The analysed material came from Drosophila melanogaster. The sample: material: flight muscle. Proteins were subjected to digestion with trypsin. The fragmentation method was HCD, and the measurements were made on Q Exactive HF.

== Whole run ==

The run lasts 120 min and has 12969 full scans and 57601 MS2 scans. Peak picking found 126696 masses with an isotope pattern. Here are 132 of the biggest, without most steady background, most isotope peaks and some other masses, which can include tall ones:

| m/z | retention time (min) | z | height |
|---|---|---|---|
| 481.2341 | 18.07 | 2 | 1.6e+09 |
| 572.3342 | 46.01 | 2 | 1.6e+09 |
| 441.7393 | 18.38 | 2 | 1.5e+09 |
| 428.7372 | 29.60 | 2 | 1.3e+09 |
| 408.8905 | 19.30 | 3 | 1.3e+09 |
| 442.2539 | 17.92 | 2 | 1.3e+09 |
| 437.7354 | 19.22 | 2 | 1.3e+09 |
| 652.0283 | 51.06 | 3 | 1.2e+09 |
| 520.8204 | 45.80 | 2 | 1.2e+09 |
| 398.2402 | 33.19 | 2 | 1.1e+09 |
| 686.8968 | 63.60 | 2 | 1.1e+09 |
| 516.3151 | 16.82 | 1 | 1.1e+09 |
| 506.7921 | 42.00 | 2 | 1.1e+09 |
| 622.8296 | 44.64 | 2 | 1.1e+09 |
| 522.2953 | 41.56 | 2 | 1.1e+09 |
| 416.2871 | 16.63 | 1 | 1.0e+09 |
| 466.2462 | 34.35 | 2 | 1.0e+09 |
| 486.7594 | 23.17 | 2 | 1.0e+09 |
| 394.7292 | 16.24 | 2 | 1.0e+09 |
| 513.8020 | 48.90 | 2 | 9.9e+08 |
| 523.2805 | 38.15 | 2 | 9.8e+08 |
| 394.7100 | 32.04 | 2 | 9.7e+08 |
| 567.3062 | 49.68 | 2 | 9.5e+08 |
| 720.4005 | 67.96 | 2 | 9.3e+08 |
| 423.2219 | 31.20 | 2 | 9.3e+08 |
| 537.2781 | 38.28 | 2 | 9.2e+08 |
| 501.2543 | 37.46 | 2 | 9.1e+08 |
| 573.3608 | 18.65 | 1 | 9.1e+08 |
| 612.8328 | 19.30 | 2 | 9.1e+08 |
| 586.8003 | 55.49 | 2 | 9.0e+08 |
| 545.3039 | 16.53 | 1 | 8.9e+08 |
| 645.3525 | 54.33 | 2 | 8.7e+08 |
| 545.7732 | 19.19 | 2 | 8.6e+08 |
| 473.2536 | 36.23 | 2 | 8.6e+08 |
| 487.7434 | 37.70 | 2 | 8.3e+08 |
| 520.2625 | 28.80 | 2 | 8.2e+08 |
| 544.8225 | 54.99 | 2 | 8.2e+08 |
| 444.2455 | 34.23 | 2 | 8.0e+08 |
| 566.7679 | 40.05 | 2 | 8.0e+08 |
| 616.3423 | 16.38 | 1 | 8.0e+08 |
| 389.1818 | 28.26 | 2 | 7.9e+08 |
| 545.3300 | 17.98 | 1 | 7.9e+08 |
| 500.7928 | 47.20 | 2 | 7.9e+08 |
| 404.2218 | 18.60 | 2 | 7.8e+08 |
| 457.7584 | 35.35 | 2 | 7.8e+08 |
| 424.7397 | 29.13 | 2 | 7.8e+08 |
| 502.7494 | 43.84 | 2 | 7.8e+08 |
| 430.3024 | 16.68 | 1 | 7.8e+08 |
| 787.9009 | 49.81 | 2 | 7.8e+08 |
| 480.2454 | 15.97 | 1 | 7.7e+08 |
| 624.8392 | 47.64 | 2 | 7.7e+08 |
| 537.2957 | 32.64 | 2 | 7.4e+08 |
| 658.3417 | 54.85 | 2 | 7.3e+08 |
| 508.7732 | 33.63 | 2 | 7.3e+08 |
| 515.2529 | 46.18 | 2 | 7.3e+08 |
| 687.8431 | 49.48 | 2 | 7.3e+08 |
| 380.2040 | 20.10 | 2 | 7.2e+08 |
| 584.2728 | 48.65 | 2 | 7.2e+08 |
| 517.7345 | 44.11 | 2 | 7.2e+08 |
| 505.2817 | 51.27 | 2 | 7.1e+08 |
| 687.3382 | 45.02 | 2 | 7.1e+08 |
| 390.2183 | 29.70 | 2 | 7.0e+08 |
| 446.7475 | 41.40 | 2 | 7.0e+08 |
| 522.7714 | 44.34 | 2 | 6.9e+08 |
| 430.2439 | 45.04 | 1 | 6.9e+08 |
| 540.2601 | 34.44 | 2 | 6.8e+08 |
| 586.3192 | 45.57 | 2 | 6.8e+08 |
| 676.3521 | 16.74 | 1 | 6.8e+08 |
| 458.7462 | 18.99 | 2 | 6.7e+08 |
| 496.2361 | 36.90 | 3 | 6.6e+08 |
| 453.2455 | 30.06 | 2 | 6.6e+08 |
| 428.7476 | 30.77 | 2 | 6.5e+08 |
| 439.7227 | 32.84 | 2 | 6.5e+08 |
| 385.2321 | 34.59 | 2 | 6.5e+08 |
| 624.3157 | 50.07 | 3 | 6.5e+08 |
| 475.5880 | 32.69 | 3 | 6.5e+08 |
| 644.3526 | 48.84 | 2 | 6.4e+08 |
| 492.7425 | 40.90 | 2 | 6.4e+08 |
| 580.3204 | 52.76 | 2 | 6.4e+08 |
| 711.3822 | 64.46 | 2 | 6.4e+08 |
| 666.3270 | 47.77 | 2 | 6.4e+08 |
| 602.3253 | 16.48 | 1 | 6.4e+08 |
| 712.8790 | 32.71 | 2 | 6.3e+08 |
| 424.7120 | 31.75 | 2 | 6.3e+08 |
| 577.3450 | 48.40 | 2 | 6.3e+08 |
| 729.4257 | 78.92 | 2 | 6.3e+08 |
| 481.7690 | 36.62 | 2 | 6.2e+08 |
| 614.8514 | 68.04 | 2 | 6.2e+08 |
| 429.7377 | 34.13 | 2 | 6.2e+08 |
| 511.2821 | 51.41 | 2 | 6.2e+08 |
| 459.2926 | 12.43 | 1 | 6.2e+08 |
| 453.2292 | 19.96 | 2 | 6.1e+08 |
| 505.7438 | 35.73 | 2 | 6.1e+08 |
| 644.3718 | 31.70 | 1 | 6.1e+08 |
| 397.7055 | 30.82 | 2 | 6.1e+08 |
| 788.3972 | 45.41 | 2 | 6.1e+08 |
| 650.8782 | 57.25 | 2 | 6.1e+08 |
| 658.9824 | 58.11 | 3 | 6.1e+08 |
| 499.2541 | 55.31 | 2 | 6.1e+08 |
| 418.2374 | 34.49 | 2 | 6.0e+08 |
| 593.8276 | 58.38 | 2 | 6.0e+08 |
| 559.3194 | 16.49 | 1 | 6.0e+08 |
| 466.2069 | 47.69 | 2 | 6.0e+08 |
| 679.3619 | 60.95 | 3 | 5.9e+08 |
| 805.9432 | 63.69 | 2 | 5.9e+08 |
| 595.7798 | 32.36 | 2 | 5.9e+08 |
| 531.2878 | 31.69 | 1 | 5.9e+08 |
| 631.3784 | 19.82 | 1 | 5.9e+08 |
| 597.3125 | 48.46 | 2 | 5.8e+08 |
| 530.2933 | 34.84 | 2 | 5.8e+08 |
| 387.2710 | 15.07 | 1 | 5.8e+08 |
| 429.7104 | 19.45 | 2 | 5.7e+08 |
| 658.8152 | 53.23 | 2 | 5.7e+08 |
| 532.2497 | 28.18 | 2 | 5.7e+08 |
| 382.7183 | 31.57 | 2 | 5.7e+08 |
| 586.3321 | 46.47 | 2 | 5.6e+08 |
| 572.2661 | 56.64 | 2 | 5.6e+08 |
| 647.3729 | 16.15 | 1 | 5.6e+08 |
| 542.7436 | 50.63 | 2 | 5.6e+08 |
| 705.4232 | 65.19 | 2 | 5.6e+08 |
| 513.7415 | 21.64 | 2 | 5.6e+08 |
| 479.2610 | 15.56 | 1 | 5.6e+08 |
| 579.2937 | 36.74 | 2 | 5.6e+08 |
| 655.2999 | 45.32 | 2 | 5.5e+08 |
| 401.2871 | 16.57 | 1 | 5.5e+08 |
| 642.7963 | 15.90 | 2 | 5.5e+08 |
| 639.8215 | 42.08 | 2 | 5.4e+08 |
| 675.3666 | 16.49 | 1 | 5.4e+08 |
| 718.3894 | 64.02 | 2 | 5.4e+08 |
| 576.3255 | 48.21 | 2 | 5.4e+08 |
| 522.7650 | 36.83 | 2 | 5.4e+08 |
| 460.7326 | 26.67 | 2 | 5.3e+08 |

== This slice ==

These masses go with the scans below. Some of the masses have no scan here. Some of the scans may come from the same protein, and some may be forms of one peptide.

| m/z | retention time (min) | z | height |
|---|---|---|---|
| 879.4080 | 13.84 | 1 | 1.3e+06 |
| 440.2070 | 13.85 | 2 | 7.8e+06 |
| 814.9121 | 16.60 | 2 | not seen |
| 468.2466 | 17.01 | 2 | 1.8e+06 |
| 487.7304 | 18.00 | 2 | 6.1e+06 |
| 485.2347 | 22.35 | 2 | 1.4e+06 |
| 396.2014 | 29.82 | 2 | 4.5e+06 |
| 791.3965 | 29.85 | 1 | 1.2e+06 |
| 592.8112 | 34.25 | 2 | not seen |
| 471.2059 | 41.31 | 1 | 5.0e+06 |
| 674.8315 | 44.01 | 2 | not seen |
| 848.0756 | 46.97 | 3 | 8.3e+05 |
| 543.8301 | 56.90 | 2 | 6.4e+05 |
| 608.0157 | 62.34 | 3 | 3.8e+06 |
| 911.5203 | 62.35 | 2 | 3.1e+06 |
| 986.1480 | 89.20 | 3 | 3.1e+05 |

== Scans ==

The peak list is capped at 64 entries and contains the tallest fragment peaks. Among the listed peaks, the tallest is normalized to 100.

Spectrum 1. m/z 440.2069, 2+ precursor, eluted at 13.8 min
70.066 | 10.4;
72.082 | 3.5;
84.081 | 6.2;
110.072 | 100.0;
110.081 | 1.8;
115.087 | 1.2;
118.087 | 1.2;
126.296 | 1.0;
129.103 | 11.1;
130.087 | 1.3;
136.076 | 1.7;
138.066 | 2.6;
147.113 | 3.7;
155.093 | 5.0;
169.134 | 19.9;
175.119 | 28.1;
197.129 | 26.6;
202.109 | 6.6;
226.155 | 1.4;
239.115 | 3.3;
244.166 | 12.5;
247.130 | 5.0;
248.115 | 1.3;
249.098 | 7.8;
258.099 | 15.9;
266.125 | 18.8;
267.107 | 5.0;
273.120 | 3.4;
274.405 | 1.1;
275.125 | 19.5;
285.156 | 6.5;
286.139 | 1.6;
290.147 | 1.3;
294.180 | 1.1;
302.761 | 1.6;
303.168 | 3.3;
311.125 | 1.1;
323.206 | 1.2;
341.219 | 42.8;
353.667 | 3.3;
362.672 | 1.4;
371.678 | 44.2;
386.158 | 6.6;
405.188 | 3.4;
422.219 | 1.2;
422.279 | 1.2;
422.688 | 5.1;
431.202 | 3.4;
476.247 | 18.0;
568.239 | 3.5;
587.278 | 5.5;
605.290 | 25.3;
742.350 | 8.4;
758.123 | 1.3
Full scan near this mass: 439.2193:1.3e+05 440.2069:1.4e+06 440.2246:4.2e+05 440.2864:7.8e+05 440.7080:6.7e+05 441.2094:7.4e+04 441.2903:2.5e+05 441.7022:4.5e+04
Fragment matches:
72.082 immonium V
110.072 immonium H
175.119 y(1)
239.115 int. HE-CO
247.130 a(2)
249.098 int. HE-H2O
267.107 int. HE
273.120 y(2)-NH3
275.125 b(2)
290.147 y(2)
362.672 y(6)-H2O^2
371.678 y(6)^2
386.158 b(3)-H2O
431.202 parent-H2O^2
476.247 y(4)
587.278 y(5)-H2O
605.290 y(5)
742.350 y(6)
Match: HHESVDR (99%)
Source protein: Receptor expression-enhancing protein (CG8331-RD, F0JAH0)

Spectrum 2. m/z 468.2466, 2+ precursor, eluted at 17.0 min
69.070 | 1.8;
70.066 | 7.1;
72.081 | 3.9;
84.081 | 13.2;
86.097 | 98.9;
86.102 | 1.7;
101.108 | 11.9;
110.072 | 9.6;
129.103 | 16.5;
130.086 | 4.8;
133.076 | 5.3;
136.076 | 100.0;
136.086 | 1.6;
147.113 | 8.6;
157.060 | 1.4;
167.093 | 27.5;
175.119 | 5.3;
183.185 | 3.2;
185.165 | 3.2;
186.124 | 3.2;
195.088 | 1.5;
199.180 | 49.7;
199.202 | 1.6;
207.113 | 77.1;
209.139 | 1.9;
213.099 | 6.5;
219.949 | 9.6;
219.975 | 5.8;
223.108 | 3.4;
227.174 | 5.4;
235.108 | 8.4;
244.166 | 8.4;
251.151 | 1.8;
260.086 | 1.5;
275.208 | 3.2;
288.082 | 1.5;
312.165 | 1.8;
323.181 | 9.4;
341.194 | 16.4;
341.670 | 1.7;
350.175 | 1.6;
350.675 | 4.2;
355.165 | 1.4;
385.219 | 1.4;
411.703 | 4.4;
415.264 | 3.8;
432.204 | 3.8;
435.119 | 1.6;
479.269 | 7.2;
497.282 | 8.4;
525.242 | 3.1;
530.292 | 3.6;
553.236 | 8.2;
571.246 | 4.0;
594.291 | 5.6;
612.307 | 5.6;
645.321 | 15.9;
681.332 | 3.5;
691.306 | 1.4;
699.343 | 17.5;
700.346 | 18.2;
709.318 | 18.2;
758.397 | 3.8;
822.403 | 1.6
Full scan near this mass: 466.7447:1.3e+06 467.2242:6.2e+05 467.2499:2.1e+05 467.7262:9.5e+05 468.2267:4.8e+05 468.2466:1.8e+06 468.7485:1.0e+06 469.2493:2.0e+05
Fragment matches:
84.081 immonium K-NH3
86.097 immonium L/I
101.108 immonium K
129.103 y(1)-H2O
130.086 y(1)-NH3
147.113 y(1)
199.180 a(2)
227.174 b(2)
275.208 y(2)
288.082 int. DDG
355.165 y(6)^2
411.703 y(7)^2
415.264 y(4)-CH4SO
435.119 int. DDGM(+15.99)
479.269 y(4)
530.292 y(5)-CH4SO
594.291 y(5)
645.321 y(6)-CH4SO
691.306 y(6)-H2O
709.318 y(6)
822.403 y(7)
Match: IIDDGM(+15.99)KK (99%)
Source protein: Receptor expression-enhancing protein (CG8331-RD, F0JAH0)

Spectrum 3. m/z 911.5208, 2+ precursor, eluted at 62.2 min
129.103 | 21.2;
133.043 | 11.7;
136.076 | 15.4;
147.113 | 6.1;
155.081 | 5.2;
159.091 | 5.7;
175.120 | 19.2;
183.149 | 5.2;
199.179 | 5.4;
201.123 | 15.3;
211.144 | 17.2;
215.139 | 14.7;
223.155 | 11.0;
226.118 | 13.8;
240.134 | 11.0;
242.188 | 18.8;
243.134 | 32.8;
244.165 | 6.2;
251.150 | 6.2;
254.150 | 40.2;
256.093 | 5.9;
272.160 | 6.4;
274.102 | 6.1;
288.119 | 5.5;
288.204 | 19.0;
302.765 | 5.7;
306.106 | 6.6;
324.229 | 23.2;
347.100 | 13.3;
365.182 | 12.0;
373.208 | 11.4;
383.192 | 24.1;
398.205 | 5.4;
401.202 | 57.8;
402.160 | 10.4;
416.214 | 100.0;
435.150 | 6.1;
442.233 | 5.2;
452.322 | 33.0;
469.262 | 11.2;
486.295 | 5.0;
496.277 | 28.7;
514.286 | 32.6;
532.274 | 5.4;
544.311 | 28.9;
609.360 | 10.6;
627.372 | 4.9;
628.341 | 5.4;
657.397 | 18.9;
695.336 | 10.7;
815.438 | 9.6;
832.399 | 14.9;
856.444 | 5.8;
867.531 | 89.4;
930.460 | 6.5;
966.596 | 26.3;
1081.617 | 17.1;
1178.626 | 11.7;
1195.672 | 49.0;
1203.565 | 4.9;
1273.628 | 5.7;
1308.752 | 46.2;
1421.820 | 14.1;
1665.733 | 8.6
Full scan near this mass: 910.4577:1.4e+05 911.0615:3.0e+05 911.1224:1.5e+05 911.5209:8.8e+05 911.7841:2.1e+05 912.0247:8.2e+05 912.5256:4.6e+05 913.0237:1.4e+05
Fragment matches:
129.103 y(1)-H2O
147.113 y(1)
155.081 int. PG
183.149 int. PI-CO
211.144 int. PI
215.139 int. TI
242.188 int. LK
243.134 int. IE
244.165 a(3)
254.150 b(3)-H2O
272.160 b(3)
324.229 int. PIL
373.208 a(4)
383.192 b(4)-H2O
398.205 y(4)-H2O
401.202 b(4)
416.214 y(4)
442.233 int. INDV
452.322 int. PILK
486.295 a(5)
496.277 b(5)-H2O
514.286 b(5)
544.311 y(5)
609.360 b(6)-H2O
627.372 b(6)
657.397 y(6)
856.444 b(8)
867.531 y(8)
966.596 y(9)
1081.617 y(10)
1178.626 y(11)-NH3
1195.672 y(11)
1308.752 y(12)
1421.820 y(13)
Match: GTIEIINDVPILKPGDK (99%)
Source protein: Large ribosomal subunit protein uL10 (RpLP0, P19889)
Likely also present: SGEQIVTVTQNEAGLEQIHYLEDR [z=3] - y(1) 175.120, b(3) 274.102, b(4) 402.160, y(4) 532.274, y(5) 695.336, y(6) 832.399

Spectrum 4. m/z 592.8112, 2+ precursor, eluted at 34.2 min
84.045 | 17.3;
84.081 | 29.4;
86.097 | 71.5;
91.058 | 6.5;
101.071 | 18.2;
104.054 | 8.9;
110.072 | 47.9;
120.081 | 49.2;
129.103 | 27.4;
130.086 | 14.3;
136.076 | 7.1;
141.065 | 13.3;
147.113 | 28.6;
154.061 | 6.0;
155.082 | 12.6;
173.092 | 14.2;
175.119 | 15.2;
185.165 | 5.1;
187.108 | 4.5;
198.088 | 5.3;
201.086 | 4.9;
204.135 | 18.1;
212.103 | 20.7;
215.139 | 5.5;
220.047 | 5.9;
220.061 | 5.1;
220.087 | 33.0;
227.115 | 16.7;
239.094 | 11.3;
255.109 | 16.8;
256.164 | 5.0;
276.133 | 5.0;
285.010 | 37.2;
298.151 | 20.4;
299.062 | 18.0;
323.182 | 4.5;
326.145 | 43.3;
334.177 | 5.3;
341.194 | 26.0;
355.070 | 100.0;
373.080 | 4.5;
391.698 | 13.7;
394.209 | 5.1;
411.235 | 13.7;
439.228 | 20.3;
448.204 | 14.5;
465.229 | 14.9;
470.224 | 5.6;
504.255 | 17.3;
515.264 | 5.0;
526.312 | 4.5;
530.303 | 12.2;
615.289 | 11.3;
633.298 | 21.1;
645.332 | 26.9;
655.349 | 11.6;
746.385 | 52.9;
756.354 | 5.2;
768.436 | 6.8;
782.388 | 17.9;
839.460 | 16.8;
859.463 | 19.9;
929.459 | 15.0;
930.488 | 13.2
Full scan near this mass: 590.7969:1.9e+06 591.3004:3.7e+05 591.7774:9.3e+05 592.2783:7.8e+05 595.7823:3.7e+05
Fragment matches:
84.045 immonium Q-NH3
86.097 immonium L/I
101.071 immonium Q
110.072 immonium H
120.081 immonium F
175.119 y(1)
256.164 b(3)
391.698 y(7)^2
465.229 y(8)^2
530.303 y(5)
645.332 y(6)
782.388 y(7)
929.459 y(8)
Match: AAIFHDQGAVR (98%)
Source protein: von Willebrand factor A domain-containing protein 8 (c12.2, M9PHH0)

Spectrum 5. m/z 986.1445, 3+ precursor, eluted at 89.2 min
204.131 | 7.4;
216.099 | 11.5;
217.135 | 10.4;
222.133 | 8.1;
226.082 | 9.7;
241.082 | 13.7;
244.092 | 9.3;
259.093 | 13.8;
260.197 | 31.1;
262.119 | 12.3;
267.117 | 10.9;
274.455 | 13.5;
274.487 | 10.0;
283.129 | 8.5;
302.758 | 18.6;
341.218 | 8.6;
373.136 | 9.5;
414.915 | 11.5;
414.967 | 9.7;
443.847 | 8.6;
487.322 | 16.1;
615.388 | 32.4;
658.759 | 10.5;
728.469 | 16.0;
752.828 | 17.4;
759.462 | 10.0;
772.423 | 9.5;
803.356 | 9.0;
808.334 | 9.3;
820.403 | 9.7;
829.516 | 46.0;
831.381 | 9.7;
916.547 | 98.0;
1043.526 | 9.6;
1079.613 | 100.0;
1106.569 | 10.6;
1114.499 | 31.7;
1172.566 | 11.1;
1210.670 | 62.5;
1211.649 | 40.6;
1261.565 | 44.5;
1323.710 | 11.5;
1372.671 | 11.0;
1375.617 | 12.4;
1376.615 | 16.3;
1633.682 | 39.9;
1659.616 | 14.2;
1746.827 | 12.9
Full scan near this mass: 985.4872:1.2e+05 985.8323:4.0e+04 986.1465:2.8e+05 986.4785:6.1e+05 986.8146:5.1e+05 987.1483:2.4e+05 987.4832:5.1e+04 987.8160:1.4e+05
Fragment matches:
216.099 int. NE-CO
226.082 int. NE-H2O
241.082 int. EE-H2O
244.092 int. NE
259.093 int. EE
260.197 y(2)
262.119 int. FN
341.218 int. NIL
373.136 int. NEE
487.322 y(4)
615.388 y(5)
728.469 y(6)
752.828 b(13)^2
829.516 y(7)
831.381 b(7)
916.547 y(8)
1079.613 y(9)
1114.499 b(10)
1261.565 b(11)
1375.617 b(12)
1376.615 b(12) iso1
1633.682 b(14)
Match: GLFNFDHPDAFNEELMYSTLQNILK (99%)
Source protein: Uridine-cytidine kinase (Uck, Q9VC99)

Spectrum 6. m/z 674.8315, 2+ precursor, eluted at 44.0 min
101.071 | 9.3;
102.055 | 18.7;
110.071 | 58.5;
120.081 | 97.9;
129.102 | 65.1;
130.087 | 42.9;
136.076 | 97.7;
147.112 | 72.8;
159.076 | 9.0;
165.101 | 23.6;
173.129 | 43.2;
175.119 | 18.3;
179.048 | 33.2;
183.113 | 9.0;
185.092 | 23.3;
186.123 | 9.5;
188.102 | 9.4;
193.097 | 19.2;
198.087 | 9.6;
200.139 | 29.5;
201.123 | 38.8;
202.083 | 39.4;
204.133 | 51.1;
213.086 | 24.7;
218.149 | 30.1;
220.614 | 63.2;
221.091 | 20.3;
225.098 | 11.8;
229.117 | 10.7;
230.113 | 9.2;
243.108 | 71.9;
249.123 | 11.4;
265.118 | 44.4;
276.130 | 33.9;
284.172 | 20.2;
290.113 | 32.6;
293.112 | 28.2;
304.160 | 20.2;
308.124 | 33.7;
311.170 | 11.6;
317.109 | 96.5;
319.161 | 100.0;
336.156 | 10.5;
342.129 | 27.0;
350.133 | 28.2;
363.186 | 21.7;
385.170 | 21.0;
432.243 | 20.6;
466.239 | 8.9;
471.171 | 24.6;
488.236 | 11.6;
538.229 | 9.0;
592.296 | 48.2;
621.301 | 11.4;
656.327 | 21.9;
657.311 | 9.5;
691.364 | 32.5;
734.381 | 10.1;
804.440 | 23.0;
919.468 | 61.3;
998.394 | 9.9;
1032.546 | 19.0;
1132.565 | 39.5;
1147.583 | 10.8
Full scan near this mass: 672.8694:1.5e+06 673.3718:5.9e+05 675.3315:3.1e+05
Fragment matches:
101.071 immonium Q
129.102 y(1)-H2O
130.087 y(1)-NH3
147.112 y(1)
202.083 b(2)
317.109 b(3)
363.186 y(3)
592.296 y(5)
691.364 y(6)
804.440 y(7)
919.468 y(8)
1032.546 y(9)
1147.583 y(10)
Match: SNDIDLVTQTDK (99%)
Source protein: Inositol-1-monophosphatase (Dmel\CG9391, Q7KTW5)

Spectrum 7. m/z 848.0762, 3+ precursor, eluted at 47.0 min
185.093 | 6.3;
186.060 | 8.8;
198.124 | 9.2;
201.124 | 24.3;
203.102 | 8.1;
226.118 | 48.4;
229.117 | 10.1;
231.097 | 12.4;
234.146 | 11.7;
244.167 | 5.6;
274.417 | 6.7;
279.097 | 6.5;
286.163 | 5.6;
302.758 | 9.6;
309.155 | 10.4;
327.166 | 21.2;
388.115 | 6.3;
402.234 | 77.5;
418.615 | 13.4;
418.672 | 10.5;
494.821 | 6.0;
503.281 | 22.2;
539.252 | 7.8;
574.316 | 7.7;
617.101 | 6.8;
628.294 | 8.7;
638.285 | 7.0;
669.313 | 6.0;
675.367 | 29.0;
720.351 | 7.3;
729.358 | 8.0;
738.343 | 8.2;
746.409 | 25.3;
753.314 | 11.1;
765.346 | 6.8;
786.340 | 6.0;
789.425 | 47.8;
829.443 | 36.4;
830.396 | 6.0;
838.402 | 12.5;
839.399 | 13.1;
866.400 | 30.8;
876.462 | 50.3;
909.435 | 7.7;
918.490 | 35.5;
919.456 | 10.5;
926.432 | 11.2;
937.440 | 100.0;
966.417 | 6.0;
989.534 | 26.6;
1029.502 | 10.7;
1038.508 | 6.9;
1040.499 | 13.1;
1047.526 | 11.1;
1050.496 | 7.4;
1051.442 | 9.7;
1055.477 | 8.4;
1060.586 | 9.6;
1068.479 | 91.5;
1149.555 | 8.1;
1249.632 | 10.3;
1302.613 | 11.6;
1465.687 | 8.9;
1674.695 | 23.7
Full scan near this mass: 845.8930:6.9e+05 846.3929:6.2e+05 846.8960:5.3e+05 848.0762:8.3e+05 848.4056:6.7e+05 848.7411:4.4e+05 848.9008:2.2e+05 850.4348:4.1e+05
Fragment matches:
185.093 int. TT-H2O
198.124 int. PQ-CO
201.124 b(2)
203.102 int. TT
226.118 int. PQ
229.117 int. DL
231.097 int. TE
234.146 y(2)
309.155 int. PQT-H2O
327.166 int. PQT
402.234 y(4)
503.281 y(5)
574.316 y(6)
628.294 int. PQTTEA
638.285 b(6)
675.367 y(7)
729.358 y(15)-NH3^2
746.409 y(8)
753.314 b(7)
829.443 y(9)-H2O
830.396 y(17)-NH3^2
838.402 a(8)
839.399 a(8) iso1
866.400 b(8)
918.490 y(10)
937.440 b(9)
1047.526 y(11)
1051.442 b(10)-NH3
1068.479 b(10)
1249.632 y(13)
Match: SINAHDDLAMPQTTEATATATPASK (99%)
Source protein: Elongation of very long chain fatty acids protein (BcDNA:GH22993, A0A0B4KF65)

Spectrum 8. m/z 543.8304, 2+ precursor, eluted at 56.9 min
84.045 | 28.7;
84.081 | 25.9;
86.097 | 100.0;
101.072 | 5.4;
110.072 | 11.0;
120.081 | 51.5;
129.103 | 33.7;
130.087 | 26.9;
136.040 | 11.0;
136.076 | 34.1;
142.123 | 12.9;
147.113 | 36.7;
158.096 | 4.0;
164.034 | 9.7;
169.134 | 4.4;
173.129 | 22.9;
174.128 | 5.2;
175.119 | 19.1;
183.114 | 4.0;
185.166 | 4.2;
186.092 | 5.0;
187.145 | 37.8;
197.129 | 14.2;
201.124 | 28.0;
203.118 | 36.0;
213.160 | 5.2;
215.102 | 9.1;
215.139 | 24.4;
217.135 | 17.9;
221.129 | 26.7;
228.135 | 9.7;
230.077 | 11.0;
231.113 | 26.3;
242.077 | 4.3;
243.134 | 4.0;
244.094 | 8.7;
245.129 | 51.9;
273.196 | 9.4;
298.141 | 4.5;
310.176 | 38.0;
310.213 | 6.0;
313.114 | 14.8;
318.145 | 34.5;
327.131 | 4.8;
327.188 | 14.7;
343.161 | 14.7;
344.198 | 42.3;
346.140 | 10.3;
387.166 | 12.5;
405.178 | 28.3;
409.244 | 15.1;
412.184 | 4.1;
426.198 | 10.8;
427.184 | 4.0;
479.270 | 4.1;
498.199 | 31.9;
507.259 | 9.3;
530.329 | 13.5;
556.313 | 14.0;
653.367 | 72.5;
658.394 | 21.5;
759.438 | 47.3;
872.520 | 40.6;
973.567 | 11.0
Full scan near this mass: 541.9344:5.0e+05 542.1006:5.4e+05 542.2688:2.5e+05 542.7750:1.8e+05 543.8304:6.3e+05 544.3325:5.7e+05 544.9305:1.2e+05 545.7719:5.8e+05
Fragment matches:
84.045 immonium E-H2O
86.097 immonium L/I
101.072 immonium Q
175.119 y(1)
187.145 a(2)
197.129 b(2)-H2O
215.139 b(2)
310.213 b(3)-H2O
530.329 y(4)
658.394 y(5)
759.438 y(6)
872.520 y(7)
973.567 y(8)
Match: LTLTQELLR (99%)
Source protein: von Willebrand factor A domain-containing protein 8 (c12.2, M9PHH0)

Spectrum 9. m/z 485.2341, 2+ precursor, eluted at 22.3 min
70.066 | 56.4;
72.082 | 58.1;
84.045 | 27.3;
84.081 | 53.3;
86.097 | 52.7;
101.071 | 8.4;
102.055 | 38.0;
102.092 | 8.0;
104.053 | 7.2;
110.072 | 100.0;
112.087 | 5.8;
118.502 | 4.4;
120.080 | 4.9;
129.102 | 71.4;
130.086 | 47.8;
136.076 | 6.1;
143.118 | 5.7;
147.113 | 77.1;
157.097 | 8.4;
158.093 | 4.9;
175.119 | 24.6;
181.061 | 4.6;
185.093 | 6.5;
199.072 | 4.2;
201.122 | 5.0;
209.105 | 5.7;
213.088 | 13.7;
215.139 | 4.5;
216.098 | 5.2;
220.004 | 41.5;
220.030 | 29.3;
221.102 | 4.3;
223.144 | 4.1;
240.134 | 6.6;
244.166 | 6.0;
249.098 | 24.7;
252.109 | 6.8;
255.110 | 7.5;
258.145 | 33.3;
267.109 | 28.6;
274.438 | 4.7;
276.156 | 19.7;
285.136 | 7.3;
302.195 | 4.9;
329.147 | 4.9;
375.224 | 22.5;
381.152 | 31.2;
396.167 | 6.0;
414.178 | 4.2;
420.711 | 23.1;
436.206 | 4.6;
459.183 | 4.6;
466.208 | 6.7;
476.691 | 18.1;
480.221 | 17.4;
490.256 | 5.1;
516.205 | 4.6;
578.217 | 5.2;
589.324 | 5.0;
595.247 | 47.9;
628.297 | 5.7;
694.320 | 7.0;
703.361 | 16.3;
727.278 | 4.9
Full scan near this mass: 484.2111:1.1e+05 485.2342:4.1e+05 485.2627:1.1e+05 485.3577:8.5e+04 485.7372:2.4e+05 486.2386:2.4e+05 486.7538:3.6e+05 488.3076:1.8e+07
Fragment matches:
72.082 immonium V
84.045 immonium E-H2O
84.081 immonium K-NH3
102.055 a(1)
110.072 immonium H
129.102 y(1)-H2O
130.086 y(1)-NH3
147.113 y(1)
249.098 b(2)-H2O
252.109 int. HN
258.145 y(2)-H2O
267.109 b(2)
276.156 y(2)
329.147 int. NVD
375.224 y(3)
381.152 b(3)
420.711 y(7)^2
466.208 int. HNVD
480.221 b(4)
490.256 y(4)
578.217 b(5)-NH3
589.324 y(5)
595.247 b(5)
694.320 b(6)
703.361 y(6)
Match: (+42.01)-SHNVDVEK (99%)
Source protein: Inositol-1-monophosphatase (Dmel\CG9391, Q7KTW5)

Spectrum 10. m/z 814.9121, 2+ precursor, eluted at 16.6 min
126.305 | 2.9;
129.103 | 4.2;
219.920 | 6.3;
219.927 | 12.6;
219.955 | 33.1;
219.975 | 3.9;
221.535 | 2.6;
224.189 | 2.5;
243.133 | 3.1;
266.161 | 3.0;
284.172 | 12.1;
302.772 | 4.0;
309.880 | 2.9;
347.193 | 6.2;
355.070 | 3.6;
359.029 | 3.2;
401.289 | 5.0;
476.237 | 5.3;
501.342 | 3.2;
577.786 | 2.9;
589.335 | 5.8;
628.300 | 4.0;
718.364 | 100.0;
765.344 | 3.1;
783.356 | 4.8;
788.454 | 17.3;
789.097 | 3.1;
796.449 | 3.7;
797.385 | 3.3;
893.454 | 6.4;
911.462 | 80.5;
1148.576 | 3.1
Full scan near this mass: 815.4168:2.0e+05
Fragment matches: none made
Match: unknown

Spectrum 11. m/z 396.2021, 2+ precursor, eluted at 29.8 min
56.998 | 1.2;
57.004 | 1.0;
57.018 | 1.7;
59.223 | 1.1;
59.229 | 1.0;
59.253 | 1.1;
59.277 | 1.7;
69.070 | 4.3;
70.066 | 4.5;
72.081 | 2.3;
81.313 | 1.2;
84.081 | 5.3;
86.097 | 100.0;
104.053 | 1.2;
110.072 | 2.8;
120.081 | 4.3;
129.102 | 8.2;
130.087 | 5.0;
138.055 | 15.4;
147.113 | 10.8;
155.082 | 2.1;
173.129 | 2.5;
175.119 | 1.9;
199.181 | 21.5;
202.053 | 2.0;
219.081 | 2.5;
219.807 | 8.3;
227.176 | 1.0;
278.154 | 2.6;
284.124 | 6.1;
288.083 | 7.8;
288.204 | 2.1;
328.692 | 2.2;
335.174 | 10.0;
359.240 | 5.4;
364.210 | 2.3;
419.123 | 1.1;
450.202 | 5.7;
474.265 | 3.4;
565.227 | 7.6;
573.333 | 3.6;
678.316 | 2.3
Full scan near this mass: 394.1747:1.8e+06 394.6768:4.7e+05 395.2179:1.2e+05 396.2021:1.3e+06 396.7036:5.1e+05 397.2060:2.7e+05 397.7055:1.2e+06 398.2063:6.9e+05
Relative to scan 2, the neutral mass is about 144.09 Da lighter. Recurring here: that scan's b(2) and y(1). Moved by the same mass: that scan's y(4) to 335.174 (y(3) here), y(5) to 450.202 (y(4) here), y(6) to 565.227 (y(5) here), y(7) to 678.316 (y(6) here).
Fragment matches:
84.081 immonium K-NH3
86.097 immonium L/I
104.053 immonium M
129.102 y(1)-H2O
130.087 y(1)-NH3
147.113 y(1)
199.181 a(2)
227.176 b(2)
278.154 y(2)
288.083 int. DDG
335.174 y(3)
419.123 int. DDGM
450.202 y(4)
565.227 y(5)
678.316 y(6)
Match: IIDDGMK (99%)
Source protein: Receptor expression-enhancing protein (CG8331-RD, F0JAH0)

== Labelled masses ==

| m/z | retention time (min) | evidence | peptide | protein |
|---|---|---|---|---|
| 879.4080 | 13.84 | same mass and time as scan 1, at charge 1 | HHESVDR | Receptor expression-enhancing protein (F0JAH0) |
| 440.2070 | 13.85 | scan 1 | HHESVDR | Receptor expression-enhancing protein (F0JAH0) |
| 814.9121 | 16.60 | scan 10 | not assigned | - |
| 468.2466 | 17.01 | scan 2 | IIDDGM(+15.99)KK | Receptor expression-enhancing protein (F0JAH0) |
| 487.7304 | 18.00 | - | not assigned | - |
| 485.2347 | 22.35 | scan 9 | (+42.01)-SHNVDVEK | Inositol-1-monophosphatase (Q7KTW5) |
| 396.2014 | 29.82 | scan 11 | IIDDGMK | Receptor expression-enhancing protein (F0JAH0) |
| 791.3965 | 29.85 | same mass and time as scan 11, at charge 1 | IIDDGMK | Receptor expression-enhancing protein (F0JAH0) |
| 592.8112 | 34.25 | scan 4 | AAIFHDQGAVR | c12.2 |
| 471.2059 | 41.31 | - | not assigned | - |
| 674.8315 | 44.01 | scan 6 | SNDIDLVTQTDK | Inositol-1-monophosphatase (Q7KTW5) |
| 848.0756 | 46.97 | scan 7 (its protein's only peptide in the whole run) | SINAHDDLAMPQTTEATATATPASK | Elongation of very long chain fatty acids protein (A0A0B4KF65) (rests on one peptide) |
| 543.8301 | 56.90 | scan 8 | LTLTQELLR | c12.2 |
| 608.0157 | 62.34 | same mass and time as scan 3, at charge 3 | GTIEIINDVPILKPGDK | RpLP0 |
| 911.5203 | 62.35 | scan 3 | GTIEIINDVPILKPGDK | RpLP0 |
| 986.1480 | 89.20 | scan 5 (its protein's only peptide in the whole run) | GLFNFDHPDAFNEELMYSTLQNILK | Uck (rests on one peptide) |

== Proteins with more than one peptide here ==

- Scans 1, 2 and 11: 3 peptides of Receptor expression-enhancing protein (CG8331-RD, F0JAH0). These scans cover residues 179-193 of its 201 residues.
- Scans 4 and 8: 2 peptides of von Willebrand factor A domain-containing protein 8 (c12.2, M9PHH0). These scans cover residues 162-172 and 447-455 of its 1403 residues.
- Scans 6 and 9: 2 peptides of Inositol-1-monophosphatase (Dmel\CG9391, Q7KTW5). These scans cover residues 2-9 and 39-50 of its 278 residues.